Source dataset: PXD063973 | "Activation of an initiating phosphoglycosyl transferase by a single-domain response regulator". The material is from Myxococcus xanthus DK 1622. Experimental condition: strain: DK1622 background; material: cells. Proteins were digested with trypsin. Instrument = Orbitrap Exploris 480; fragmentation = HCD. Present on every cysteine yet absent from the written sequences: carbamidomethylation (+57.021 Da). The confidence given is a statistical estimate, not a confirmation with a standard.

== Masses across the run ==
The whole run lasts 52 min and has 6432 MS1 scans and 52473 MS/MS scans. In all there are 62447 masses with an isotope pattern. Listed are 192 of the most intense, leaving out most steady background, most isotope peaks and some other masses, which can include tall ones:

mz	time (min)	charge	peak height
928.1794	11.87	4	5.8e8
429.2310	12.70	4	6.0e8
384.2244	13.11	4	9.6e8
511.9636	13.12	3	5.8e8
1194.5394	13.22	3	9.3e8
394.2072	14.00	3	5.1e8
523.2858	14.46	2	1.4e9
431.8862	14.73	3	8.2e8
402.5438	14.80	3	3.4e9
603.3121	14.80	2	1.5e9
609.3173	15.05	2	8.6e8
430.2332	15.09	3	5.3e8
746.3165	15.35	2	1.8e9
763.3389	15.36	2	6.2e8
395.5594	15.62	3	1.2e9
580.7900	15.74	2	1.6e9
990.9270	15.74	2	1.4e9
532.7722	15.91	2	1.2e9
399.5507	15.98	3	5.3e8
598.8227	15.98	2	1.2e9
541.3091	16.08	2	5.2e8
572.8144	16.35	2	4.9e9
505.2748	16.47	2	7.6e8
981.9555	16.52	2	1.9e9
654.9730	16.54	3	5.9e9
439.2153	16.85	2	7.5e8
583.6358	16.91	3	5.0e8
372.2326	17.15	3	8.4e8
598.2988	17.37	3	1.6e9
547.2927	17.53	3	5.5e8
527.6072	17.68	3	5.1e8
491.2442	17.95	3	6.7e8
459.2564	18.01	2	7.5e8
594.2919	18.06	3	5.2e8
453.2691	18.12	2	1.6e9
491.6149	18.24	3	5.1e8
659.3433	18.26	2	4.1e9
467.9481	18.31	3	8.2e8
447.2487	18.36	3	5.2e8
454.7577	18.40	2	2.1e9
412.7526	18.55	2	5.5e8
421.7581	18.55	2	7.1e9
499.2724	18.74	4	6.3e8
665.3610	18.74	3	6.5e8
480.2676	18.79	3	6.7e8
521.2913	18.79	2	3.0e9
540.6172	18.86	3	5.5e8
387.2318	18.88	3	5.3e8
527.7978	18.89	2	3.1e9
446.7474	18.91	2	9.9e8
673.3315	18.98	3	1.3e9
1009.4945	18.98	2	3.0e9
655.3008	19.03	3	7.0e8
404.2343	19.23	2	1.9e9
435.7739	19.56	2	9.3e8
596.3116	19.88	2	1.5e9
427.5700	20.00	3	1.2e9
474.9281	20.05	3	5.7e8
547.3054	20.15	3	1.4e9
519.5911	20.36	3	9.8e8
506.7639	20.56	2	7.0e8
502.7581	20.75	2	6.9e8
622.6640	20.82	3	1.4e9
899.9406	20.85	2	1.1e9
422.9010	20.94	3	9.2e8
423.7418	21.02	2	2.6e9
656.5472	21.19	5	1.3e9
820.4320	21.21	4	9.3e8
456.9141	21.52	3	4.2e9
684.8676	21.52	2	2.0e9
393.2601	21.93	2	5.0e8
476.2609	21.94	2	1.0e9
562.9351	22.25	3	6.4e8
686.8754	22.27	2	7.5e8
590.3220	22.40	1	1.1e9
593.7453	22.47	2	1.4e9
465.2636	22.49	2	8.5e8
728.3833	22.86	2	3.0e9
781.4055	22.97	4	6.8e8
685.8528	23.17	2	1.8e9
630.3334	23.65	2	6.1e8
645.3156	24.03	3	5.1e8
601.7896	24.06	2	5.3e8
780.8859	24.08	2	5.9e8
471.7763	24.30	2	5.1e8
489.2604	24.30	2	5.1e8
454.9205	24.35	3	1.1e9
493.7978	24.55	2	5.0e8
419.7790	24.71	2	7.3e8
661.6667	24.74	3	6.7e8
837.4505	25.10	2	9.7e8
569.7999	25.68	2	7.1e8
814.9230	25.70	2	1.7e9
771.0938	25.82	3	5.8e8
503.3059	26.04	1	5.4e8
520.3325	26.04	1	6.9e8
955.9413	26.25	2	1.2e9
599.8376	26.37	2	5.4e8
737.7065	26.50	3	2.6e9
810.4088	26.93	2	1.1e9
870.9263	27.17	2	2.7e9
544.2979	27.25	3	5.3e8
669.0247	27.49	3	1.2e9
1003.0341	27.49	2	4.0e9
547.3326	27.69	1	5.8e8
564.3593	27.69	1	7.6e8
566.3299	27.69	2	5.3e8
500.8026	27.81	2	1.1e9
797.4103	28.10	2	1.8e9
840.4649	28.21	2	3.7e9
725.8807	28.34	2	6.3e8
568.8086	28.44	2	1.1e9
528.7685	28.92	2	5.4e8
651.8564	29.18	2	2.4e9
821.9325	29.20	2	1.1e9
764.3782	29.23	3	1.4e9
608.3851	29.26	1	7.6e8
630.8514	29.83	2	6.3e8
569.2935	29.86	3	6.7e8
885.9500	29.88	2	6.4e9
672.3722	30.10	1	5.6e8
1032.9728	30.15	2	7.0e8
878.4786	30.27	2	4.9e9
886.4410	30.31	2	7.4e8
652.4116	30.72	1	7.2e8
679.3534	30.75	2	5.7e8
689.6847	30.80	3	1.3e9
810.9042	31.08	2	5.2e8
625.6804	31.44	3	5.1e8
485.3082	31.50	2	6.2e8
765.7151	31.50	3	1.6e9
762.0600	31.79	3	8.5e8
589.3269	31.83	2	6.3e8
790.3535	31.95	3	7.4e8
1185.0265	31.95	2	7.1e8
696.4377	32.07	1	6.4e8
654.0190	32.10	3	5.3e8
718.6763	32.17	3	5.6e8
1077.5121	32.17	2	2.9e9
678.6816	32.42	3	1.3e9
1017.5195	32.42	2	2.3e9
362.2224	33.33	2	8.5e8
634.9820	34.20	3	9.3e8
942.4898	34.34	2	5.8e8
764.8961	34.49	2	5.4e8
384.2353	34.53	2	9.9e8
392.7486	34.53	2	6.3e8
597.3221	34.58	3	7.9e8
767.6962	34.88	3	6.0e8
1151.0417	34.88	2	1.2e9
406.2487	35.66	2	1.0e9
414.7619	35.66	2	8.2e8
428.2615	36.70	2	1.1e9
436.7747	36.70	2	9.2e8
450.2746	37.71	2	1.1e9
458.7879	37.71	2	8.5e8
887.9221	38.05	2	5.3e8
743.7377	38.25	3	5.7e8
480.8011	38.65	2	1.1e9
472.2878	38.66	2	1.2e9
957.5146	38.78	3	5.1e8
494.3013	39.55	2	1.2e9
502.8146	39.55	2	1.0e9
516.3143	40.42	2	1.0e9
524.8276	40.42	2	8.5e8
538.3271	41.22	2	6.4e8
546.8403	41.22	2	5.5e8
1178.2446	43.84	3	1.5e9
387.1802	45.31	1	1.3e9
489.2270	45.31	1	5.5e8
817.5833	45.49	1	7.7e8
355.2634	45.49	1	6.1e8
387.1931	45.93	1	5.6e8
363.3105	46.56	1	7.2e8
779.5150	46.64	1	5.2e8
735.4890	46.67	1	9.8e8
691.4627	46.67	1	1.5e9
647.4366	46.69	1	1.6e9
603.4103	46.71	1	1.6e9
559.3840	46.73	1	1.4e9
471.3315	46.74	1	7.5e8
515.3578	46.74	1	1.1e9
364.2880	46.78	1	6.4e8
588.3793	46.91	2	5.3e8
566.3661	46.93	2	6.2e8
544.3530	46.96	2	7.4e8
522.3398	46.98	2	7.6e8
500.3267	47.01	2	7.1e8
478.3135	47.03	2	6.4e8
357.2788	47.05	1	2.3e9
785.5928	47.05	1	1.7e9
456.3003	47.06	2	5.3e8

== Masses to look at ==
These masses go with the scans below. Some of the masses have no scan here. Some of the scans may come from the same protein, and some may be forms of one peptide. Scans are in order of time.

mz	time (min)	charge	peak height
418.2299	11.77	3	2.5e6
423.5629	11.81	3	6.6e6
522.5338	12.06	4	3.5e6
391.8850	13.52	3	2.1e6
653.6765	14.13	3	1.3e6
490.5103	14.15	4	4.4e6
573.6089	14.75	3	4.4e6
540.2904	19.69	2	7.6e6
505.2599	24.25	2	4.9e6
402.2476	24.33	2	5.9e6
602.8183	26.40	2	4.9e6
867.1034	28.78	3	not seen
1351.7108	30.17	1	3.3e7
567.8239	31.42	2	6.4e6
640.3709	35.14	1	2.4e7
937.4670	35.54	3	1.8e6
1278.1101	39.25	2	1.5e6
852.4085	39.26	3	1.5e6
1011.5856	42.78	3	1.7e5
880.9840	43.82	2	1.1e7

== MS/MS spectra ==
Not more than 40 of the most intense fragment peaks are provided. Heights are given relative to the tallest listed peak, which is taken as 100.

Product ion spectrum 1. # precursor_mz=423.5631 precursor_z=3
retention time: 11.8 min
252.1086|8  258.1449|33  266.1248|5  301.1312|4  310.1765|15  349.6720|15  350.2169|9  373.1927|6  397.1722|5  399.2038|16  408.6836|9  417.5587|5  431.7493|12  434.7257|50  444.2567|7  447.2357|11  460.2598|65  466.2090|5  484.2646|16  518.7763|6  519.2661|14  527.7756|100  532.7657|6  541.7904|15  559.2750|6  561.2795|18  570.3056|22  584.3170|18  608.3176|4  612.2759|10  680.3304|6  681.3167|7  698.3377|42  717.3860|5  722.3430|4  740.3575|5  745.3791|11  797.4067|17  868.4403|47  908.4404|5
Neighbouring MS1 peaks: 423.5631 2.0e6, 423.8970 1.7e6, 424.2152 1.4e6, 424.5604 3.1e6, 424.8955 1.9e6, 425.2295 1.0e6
Best candidate: TLSVAVHNHYK (99%)
Protein: ATP-dependent Clp protease ATP-binding subunit ClpX (clpX, Q9X5N1)
Identified fragments: 527.7756 = y9^2 | 434.7257 = y7^2 | 868.4403 = y7 | 698.3377 = y5 | 258.1449 = int SVA | 561.2795 = y4 | 584.3170 = y10^2 | 797.4067 = y6 | 399.2038 = y6^2 | 484.2646 = y8^2 | 310.1765 = y2 | 349.6720 = y5^2 | 519.2661 = y9-NH3^2 | 447.2357 = y3 | 252.1086 = int HN | 681.3167 = y5-NH3 | 417.5587 = parent-H2O^3 | 301.1312 = int HY

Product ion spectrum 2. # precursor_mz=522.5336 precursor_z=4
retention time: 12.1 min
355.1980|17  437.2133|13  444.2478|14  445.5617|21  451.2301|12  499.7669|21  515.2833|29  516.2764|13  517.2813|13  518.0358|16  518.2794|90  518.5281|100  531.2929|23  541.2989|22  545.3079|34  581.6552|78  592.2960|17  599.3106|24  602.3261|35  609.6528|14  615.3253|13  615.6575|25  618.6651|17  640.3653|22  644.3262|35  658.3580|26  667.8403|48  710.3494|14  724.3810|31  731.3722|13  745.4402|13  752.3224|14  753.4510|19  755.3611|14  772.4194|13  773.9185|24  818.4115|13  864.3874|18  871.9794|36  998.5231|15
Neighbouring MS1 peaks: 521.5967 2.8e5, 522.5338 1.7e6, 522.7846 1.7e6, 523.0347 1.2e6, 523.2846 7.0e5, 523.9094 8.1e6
Best candidate: KSEPVVLHAQPEKEAAEPK (99%)
Protein: ATP-dependent Clp protease ATP-binding subunit ClpX (clpX, Q9X5N1)
Identified fragments: 518.5281 = parent-NH3^4 iso1 | 518.2794 = parent-NH3^4 | 581.6552 = y16^3 | 667.8403 = y12^2 | 871.9794 = y16^2 | 644.3262 = y6 | 545.3079 = b10^2 | 724.3810 = y13^2 | 515.2833 = y5 | 658.3580 = b12^2 | 615.6575 = b17^3 iso1 | 599.3106 = y11^2 | 773.9185 = y14^2 | 640.3653 = b6 | 541.2989 = b5 | 445.5617 = y12^3 | 499.7669 = y9^2 | 753.4510 = b7 | 355.1980 = y3-H2O | 518.0358 = parent-H2O^4 | 998.5231 = y9 | 444.2478 = y4 | 772.4194 = y7 | 615.3253 = b17^3 | 516.2764 = y14^3 | 451.2301 = y8^2

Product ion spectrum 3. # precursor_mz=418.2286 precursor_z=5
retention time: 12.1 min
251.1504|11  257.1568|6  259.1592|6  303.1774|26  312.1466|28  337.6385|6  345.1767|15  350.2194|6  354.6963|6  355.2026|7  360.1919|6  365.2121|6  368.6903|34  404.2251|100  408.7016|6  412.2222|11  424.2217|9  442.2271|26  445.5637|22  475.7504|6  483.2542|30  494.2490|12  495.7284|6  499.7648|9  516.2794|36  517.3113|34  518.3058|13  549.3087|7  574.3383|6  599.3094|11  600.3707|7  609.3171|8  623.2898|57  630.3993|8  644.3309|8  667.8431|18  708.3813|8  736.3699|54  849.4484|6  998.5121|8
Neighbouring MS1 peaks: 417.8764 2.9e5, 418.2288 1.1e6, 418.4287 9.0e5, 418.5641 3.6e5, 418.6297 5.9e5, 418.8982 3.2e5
Same neutral mass as scan 2, in a different charge state and at about the same time. Recurring here: scan 2's y6, y9, y9^2, y11^2, y12^2, y12^3 and y14^3.
Best candidate: KSEPVVLHAQPEKEAAEPK (90%)
Protein: ATP-dependent Clp protease ATP-binding subunit ClpX (clpX, Q9X5N1)
Identified fragments: 516.2794 = y14^3 | 483.2542 = y13^3 | 442.2271 = b4 | 445.5637 = y12^3 | 667.8431 = y12^2 | 345.1767 = b3 | 599.3094 = y11^2 | 424.2217 = b4-H2O | 499.7648 = y9^2 | 998.5121 = y9 | 644.3309 = y6 | 549.3087 = y15^3 | 355.2026 = y3-H2O | 350.2194 = int VLH | 849.4484 = b16-NH3^2
Further peaks fit a co-eluting peptide: RHAEELITAGR, 3+, precursor 418.23. Ions: 303.1774 = y3 | 404.2251 = y4 | 494.2490 = b4 | 517.3113 = y5 | 623.2898 = b5 | 736.3699 = b6

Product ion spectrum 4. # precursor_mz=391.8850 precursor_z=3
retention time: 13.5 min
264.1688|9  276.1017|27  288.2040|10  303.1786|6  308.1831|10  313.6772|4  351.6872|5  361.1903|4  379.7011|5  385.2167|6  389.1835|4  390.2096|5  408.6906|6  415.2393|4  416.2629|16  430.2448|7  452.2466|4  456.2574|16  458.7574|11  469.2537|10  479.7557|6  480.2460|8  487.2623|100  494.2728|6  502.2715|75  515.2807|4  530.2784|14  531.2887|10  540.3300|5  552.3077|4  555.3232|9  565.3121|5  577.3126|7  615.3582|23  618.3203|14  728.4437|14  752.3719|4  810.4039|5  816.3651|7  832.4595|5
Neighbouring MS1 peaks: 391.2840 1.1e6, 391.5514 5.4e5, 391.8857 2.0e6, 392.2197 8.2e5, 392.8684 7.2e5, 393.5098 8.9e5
Best candidate: AVSGMLKPSAGR (99%)
Protein: Branched-chain amino acid ABC transporter, ATP-binding protein (MXAN_6661, Q1CXU5)
Identified fragments: 487.2623 = y5 | 502.2715 = y10^2 | 276.1017 = int SGM | 615.3582 = y6 | 728.4437 = y7 | 458.7574 = y9^2 | 308.1831 = y6^2 | 469.2537 = y5-H2O | 430.2448 = y8^2 | 303.1786 = y3 | 390.2096 = y4 | 389.1835 = int SGML

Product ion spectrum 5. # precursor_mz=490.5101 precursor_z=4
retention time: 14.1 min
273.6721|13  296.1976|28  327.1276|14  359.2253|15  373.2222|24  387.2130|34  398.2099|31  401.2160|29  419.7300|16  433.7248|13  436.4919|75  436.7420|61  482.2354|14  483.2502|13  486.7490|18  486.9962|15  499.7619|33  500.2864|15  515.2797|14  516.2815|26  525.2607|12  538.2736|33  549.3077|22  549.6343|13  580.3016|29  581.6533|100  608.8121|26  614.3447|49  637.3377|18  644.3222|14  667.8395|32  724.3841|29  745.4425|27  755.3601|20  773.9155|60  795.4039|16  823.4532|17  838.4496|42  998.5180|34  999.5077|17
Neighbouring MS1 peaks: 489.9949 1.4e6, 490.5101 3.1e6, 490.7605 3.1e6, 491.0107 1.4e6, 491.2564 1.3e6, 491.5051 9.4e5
Compared with scan 2, this peptide measures about 128.09 Da lighter. The peaks in common include scan 2's y6, y9, y9^2, y12^2, y13^2, y14^2, y14^3 and y16^3.
Best candidate: SEPVVLHAQPEKEAAEPK (90%)
Protein: ATP-dependent Clp protease ATP-binding subunit ClpX (clpX, Q9X5N1)
Identified fragments: 581.6533 = y16^3 | 436.4919 = y16^4 | 436.7420 = y16^4 iso1 | 773.9155 = y14^2 | 998.5180 = y9 | 499.7619 = y9^2 | 667.8395 = y12^2 | 724.3841 = y13^2 | 296.1976 = int PVV | 516.2815 = y14^3 | 549.3077 = y15^3 | 823.4532 = y15^2 | 515.2797 = y5 | 644.3222 = y6 | 483.2502 = y13^3

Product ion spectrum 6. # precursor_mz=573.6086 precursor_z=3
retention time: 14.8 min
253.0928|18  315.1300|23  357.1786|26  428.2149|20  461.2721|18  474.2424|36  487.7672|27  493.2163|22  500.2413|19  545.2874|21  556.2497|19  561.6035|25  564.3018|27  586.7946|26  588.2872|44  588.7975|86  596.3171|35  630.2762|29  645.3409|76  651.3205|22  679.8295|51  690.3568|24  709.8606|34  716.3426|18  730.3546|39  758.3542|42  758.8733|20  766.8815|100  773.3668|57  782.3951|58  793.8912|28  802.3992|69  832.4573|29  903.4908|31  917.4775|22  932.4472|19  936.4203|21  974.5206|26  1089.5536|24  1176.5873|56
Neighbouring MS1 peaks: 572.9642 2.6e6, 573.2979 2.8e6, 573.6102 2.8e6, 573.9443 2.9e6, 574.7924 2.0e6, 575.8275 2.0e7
Best candidate: GTTTGETSILQHGTCR (90%)
Protein: GMC family oxidoreductase (MXAN_1340, Q1DCM6)
Identified fragments: 679.8295 = y12^2 | 730.3546 = y13^2 | 630.2762 = y5 | 586.7946 = y10^2 | 1089.5536 = b11 | 651.3205 = y11^2 | 493.2163 = y4
Further peaks fit a co-eluting peptide: EGRPGVWYGQNGQGGR, 3+, precursor 573.28. Ions: 474.2424 = y5 | 588.2872 = y6 | 596.3171 = b6 | 716.3426 = y7 | 773.3668 = y8 | 782.3951 = b7

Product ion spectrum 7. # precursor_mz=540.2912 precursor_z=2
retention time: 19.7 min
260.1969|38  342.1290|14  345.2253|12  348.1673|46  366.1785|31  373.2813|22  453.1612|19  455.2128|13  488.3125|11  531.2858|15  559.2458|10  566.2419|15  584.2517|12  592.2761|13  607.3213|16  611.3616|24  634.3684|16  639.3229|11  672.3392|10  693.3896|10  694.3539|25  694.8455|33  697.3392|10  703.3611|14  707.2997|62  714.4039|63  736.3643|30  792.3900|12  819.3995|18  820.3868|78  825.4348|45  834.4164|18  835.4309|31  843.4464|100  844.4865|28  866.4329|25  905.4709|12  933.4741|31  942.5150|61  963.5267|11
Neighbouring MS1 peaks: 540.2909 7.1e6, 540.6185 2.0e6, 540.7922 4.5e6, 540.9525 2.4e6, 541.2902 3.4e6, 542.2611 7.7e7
Best candidate: HVEPEDLLK (99%)
Protein: ATP-dependent Clp protease ATP-binding subunit ClpX (clpX, Q9X5N1)
Identified fragments: 843.4464 = y7 | 820.3868 = b7 | 714.4039 = y6 | 707.2997 = b6 | 942.5150 = y8 | 348.1673 = b3-H2O | 825.4348 = y7-H2O | 260.1969 = y2 | 366.1785 = b3 | 933.4741 = b8 | 373.2813 = y3 | 531.2858 = parent-H2O^2 | 342.1290 = int PED | 455.2128 = int VEPE | 592.2761 = b5 | 792.3900 = a7 | 905.4709 = a8 | 488.3125 = y4
Further peaks fit a co-eluting peptide: TLQEGQKVEFEVGR, 3+, precursor 540.62. Ions: 607.3213 = y5 | 736.3643 = y6 | 835.4309 = y7 | 963.5267 = y8

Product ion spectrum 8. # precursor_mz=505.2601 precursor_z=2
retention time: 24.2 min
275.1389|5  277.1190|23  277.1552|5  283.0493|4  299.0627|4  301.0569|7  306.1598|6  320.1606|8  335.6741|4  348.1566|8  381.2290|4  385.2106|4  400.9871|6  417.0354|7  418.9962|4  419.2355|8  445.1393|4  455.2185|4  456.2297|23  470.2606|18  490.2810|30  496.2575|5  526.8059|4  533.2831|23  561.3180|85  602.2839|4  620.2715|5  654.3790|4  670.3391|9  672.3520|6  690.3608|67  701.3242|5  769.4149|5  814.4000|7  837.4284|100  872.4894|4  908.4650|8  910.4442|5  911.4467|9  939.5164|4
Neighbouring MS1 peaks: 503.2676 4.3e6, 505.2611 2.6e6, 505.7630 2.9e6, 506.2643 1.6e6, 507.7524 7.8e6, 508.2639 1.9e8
Best candidate: TAFEAALMR (99%)
Protein: Class I glutamine amidotransferase family protein (MXAN_5086, Q1D283)
Identified fragments: 837.4284 = y7 | 561.3180 = y5 | 690.3608 = y6 | 490.2810 = y4 | 277.1190 = int FE | 908.4650 = y8 | 320.1606 = b3 | 348.1566 = int AFE | 306.1598 = y2 | 672.3520 = y6-H2O | 496.2575 = parent-H2O^2 | 385.2106 = int EAAL

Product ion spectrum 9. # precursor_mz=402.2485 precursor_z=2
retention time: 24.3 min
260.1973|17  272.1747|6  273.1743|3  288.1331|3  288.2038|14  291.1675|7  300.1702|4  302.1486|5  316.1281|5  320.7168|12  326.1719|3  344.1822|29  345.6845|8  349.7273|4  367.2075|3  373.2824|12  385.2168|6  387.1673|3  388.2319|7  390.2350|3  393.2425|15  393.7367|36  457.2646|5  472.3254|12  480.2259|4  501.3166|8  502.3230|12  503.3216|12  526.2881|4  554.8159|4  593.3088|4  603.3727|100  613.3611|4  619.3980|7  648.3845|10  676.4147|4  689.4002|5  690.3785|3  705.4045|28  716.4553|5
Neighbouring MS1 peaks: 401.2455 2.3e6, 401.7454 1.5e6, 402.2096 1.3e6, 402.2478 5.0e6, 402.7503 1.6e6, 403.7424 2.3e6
Best candidate: SLTELLK (90%)
Protein: ATP-dependent Clp protease ATP-binding subunit ClpX (clpX, Q9X5N1)
Identified fragments: 603.3727 = y5 | 393.7367 = parent-NH3^2 | 344.1822 = int LTE | 260.1973 = y2 | 393.2425 = parent-H2O^2 | 502.3230 = y4 | 373.2824 = y3 | 716.4553 = y6 | 457.2646 = int LTEL | 349.7273 = y6-H2O^2 | 526.2881 = b5-H2O | 326.1719 = int LTE-H2O

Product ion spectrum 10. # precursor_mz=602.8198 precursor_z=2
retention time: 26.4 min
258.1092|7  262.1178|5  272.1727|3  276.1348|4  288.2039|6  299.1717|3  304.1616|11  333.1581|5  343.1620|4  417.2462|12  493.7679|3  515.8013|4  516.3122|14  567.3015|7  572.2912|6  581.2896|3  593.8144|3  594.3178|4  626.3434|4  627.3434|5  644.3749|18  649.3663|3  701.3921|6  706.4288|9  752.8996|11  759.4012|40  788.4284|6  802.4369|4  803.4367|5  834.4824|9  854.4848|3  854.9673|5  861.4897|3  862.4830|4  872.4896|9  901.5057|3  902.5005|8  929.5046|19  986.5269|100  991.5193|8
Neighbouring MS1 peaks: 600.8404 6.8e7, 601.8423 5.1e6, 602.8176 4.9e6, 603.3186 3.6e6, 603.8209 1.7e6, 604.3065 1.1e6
Best candidate: AFGGLDQVIER (99%)
Protein: ATP-dependent Clp protease ATP-binding subunit ClpX (clpX, Q9X5N1)
Identified fragments: 986.5269 = y9 | 759.4012 = y6 | 929.5046 = y8 | 644.3749 = y5 | 516.3122 = y4 | 417.2462 = y3 | 304.1616 = y2 | 872.4896 = y7 | 567.3015 = y10^2 | 333.1581 = b4 | 262.1178 = int FGG | 627.3434 = y5-NH3 | 276.1348 = b3 | 343.1620 = int DQV | 594.3178 = parent-H2O^2 iso1 | 493.7679 = y9^2 | 593.8144 = parent-H2O^2

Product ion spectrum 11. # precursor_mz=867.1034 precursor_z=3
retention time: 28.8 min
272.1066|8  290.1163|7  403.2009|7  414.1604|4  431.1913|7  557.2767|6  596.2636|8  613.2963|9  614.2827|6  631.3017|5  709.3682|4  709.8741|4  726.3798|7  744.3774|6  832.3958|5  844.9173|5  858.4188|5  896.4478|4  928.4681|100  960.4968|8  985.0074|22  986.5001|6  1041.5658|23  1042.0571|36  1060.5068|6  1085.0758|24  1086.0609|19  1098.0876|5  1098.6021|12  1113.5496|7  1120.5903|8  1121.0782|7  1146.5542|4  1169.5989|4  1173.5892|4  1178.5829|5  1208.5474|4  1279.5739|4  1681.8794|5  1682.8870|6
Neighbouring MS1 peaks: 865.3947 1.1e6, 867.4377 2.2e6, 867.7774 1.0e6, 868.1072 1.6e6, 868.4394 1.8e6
Best candidate: SGTNASLIPAAVATGNVDLRPGCMAR (60%)
Protein: GMC family oxidoreductase (MXAN_1340, Q1DCM6), if the peptide is right
Identified fragments: 928.4681 = y18^2 | 1085.0758 = y21^2 | 1041.5658 = y20^2 | 985.0074 = y19^2 | 613.2963 = b7-H2O | 1120.5903 = y22^2 | 960.4968 = y8 | 431.1913 = b5 | 726.3798 = b8-H2O | 614.2827 = b7-NH3 | 744.3774 = b8 | 631.3017 = b7 | 414.1604 = b5-NH3

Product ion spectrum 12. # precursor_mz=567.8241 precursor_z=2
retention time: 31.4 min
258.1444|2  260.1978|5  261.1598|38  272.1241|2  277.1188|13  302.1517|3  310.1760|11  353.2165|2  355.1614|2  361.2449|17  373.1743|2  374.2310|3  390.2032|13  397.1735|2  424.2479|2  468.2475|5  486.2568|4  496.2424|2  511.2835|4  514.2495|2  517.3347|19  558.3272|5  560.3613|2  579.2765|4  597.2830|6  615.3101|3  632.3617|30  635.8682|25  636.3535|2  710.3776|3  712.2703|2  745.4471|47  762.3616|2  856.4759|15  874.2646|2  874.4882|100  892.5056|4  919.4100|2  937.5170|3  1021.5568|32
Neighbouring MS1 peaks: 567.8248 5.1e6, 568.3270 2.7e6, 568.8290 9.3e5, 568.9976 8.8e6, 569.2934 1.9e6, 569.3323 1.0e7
Best candidate: LFELDGVTLK (99%)
Protein: ATP-dependent Clp protease ATP-binding subunit ClpX (clpX, Q9X5N1)
Identified fragments: 874.4882 = y8 | 745.4471 = y7 | 261.1598 = b2 | 1021.5568 = y9 | 632.3617 = y6 | 517.3347 = y5 | 361.2449 = y3 | 856.4759 = y8-H2O | 390.2032 = b3 | 277.1188 = int FE | 260.1978 = y2 | 511.2835 = y9^2 | 373.1743 = int DGVT | 272.1241 = int DGV | 258.1444 = int GVT

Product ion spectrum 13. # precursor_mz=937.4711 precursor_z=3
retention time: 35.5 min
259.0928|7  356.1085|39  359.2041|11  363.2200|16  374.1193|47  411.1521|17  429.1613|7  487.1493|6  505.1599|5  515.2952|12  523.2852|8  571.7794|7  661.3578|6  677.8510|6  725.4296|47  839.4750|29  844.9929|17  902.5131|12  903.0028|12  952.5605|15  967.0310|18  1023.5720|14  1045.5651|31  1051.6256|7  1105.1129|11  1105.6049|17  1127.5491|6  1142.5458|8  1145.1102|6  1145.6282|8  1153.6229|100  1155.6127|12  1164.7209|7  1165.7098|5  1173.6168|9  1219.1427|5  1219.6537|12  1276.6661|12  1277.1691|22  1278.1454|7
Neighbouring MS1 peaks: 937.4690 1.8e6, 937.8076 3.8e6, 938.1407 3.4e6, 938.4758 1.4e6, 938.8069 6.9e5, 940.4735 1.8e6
Best candidate: not identified

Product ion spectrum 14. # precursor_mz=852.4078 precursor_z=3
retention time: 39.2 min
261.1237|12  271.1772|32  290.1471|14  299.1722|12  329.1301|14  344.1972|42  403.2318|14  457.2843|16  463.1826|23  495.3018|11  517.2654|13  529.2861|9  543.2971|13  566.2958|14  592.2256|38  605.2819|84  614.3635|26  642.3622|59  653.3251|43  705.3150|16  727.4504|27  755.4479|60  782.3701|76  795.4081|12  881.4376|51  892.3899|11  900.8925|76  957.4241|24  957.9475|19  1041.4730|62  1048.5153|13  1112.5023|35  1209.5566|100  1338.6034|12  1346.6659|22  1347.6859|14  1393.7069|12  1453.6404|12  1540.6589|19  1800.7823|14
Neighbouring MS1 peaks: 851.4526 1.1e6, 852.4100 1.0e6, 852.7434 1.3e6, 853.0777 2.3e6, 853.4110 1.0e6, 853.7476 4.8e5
Best candidate: AGGLPFVLPYSDEPACVESYLDR (99%)
Protein: Class I glutamine amidotransferase family protein (MXAN_5086, Q1D283)
Identified fragments: 1209.5566 = y10 | 605.2819 = y10^2 | 782.3701 = y6 | 900.8925 = y15^2 | 1041.4730 = y8 | 755.4479 = b8 | 642.3622 = b7 | 881.4376 = y7 | 653.3251 = y5 | 344.1972 = int PFV | 592.2256 = int PYSDE | 1112.5023 = y9 | 271.1772 = a4 | 727.4504 = a8 | 614.3635 = a7 | 957.4241 = y16^2 | 463.1826 = int PYSD | 1346.6659 = b13 | 1540.6589 = y13 | 457.2843 = int LPFV | 290.1471 = y2 | 403.2318 = y3 | 566.2958 = y4 | 1800.7823 = y15 | 329.1301 = int PAC | 543.2971 = b6 | 1338.6034 = y11 | 1453.6404 = y12 | 299.1722 = b4 | 261.1237 = int PY | 892.3899 = y15-NH3^2

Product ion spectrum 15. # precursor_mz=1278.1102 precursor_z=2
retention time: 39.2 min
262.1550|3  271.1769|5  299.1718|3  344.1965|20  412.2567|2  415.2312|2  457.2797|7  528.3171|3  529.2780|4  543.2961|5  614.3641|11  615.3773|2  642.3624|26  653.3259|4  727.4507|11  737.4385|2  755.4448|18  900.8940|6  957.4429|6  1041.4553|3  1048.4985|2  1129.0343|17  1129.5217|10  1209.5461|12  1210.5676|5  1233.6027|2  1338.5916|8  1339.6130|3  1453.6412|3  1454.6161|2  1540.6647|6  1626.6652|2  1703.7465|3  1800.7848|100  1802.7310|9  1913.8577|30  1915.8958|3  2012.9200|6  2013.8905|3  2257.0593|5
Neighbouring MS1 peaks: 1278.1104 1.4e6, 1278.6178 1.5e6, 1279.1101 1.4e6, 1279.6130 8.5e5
The same neutral mass as scan 14, at another charge and at about the same time. The peaks in common include scan 14's y8, y10, y11, y12, y13, y15, y15^2 and y16^2.
Best candidate: AGGLPFVLPYSDEPACVESYLDR (99%)
Protein: Class I glutamine amidotransferase family protein (MXAN_5086, Q1D283)
Identified fragments: 1800.7848 = y15 | 1913.8577 = y16 | 642.3624 = b7 | 344.1965 = int PFV | 755.4448 = b8 | 1129.0343 = y19^2 | 1209.5461 = y10 | 727.4507 = a8 | 614.3641 = a7 | 1338.5916 = y11 | 457.2797 = int LPFV | 957.4429 = y16^2 | 1540.6647 = y13 | 2012.9200 = y17 | 900.8940 = y15^2 | 2257.0593 = y19 | 271.1769 = a4 | 543.2961 = b6 | 653.3259 = y5 | 1453.6412 = y12 | 1041.4553 = y8 | 299.1718 = b4 | 1703.7465 = y14 | 737.4385 = b8-H2O | 1233.6027 = y22-H2O^2

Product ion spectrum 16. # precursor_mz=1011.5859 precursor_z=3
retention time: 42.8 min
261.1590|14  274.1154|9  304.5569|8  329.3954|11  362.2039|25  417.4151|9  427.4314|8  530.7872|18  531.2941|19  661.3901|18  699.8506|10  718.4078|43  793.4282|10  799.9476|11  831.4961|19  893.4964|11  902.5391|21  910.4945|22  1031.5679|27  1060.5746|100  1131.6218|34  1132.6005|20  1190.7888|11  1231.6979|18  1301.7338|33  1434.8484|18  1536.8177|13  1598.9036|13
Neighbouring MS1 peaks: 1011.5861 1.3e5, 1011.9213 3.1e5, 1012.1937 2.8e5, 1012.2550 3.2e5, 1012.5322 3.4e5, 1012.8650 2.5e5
Best candidate: ALLSKPQLLLLDEPSLGLAPQVTEAIFR (60%)
Protein: Branched-chain amino acid ABC transporter, ATP-binding protein (MXAN_6661, Q1CXU5), if the peptide is right
Identified fragments: 1060.5746 = y9 | 1131.6218 = y10 | 1301.7338 = y12 | 531.2941 = y9^2 iso1 | 1434.8484 = b13 | 530.7872 = y9^2 | 261.1590 = int IF | 1598.9036 = y15 | 1190.7888 = b11 | 799.9476 = y15^2

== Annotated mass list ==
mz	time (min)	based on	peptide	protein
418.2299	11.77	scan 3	KSEPVVLHAQPEKEAAEPK	clpX
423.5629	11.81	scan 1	TLSVAVHNHYK	clpX
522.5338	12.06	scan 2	KSEPVVLHAQPEKEAAEPK	clpX
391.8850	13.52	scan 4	AVSGMLKPSAGR	Branched-chain amino acid ABC transporter, ATP-binding protein (Q1CXU5)
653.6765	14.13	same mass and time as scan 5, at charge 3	SEPVVLHAQPEKEAAEPK	clpX
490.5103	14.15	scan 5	SEPVVLHAQPEKEAAEPK	clpX
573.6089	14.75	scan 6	GTTTGETSILQHGTCR	GMC family oxidoreductase (Q1DCM6)
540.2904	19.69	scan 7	HVEPEDLLK	clpX
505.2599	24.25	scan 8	TAFEAALMR	Class I glutamine amidotransferase family protein (Q1D283)
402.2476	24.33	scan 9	SLTELLK	clpX
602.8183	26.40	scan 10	AFGGLDQVIER	clpX
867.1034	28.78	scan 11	SGTNASLIPAAVATGNVDLRPGCMAR (uncertain)	GMC family oxidoreductase (Q1DCM6), if the peptide is right
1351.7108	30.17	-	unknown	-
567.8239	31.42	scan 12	LFELDGVTLK	clpX
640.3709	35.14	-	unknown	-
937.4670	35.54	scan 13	unknown	-
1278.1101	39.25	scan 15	AGGLPFVLPYSDEPACVESYLDR	Class I glutamine amidotransferase family protein (Q1D283)
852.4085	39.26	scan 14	AGGLPFVLPYSDEPACVESYLDR	Class I glutamine amidotransferase family protein (Q1D283)
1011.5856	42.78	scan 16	ALLSKPQLLLLDEPSLGLAPQVTEAIFR (uncertain)	Branched-chain amino acid ABC transporter, ATP-binding protein (Q1CXU5), if the peptide is right
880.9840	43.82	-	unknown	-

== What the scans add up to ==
- Scans 1, 2, 3, 5, 7, 9, 10 and 12: 7 peptides of ATP-dependent Clp protease ATP-binding subunit ClpX (clpX, Q9X5N1). These scans cover residues 88-98, 251-261, 281-296, 339-348 and 405-423 of its 427 residues.
- Scans 8, 14 and 15: 2 peptides of Class I glutamine amidotransferase family protein (MXAN_5086, Q1D283). These scans cover residues 47-69 and 103-111 of its 254 residues.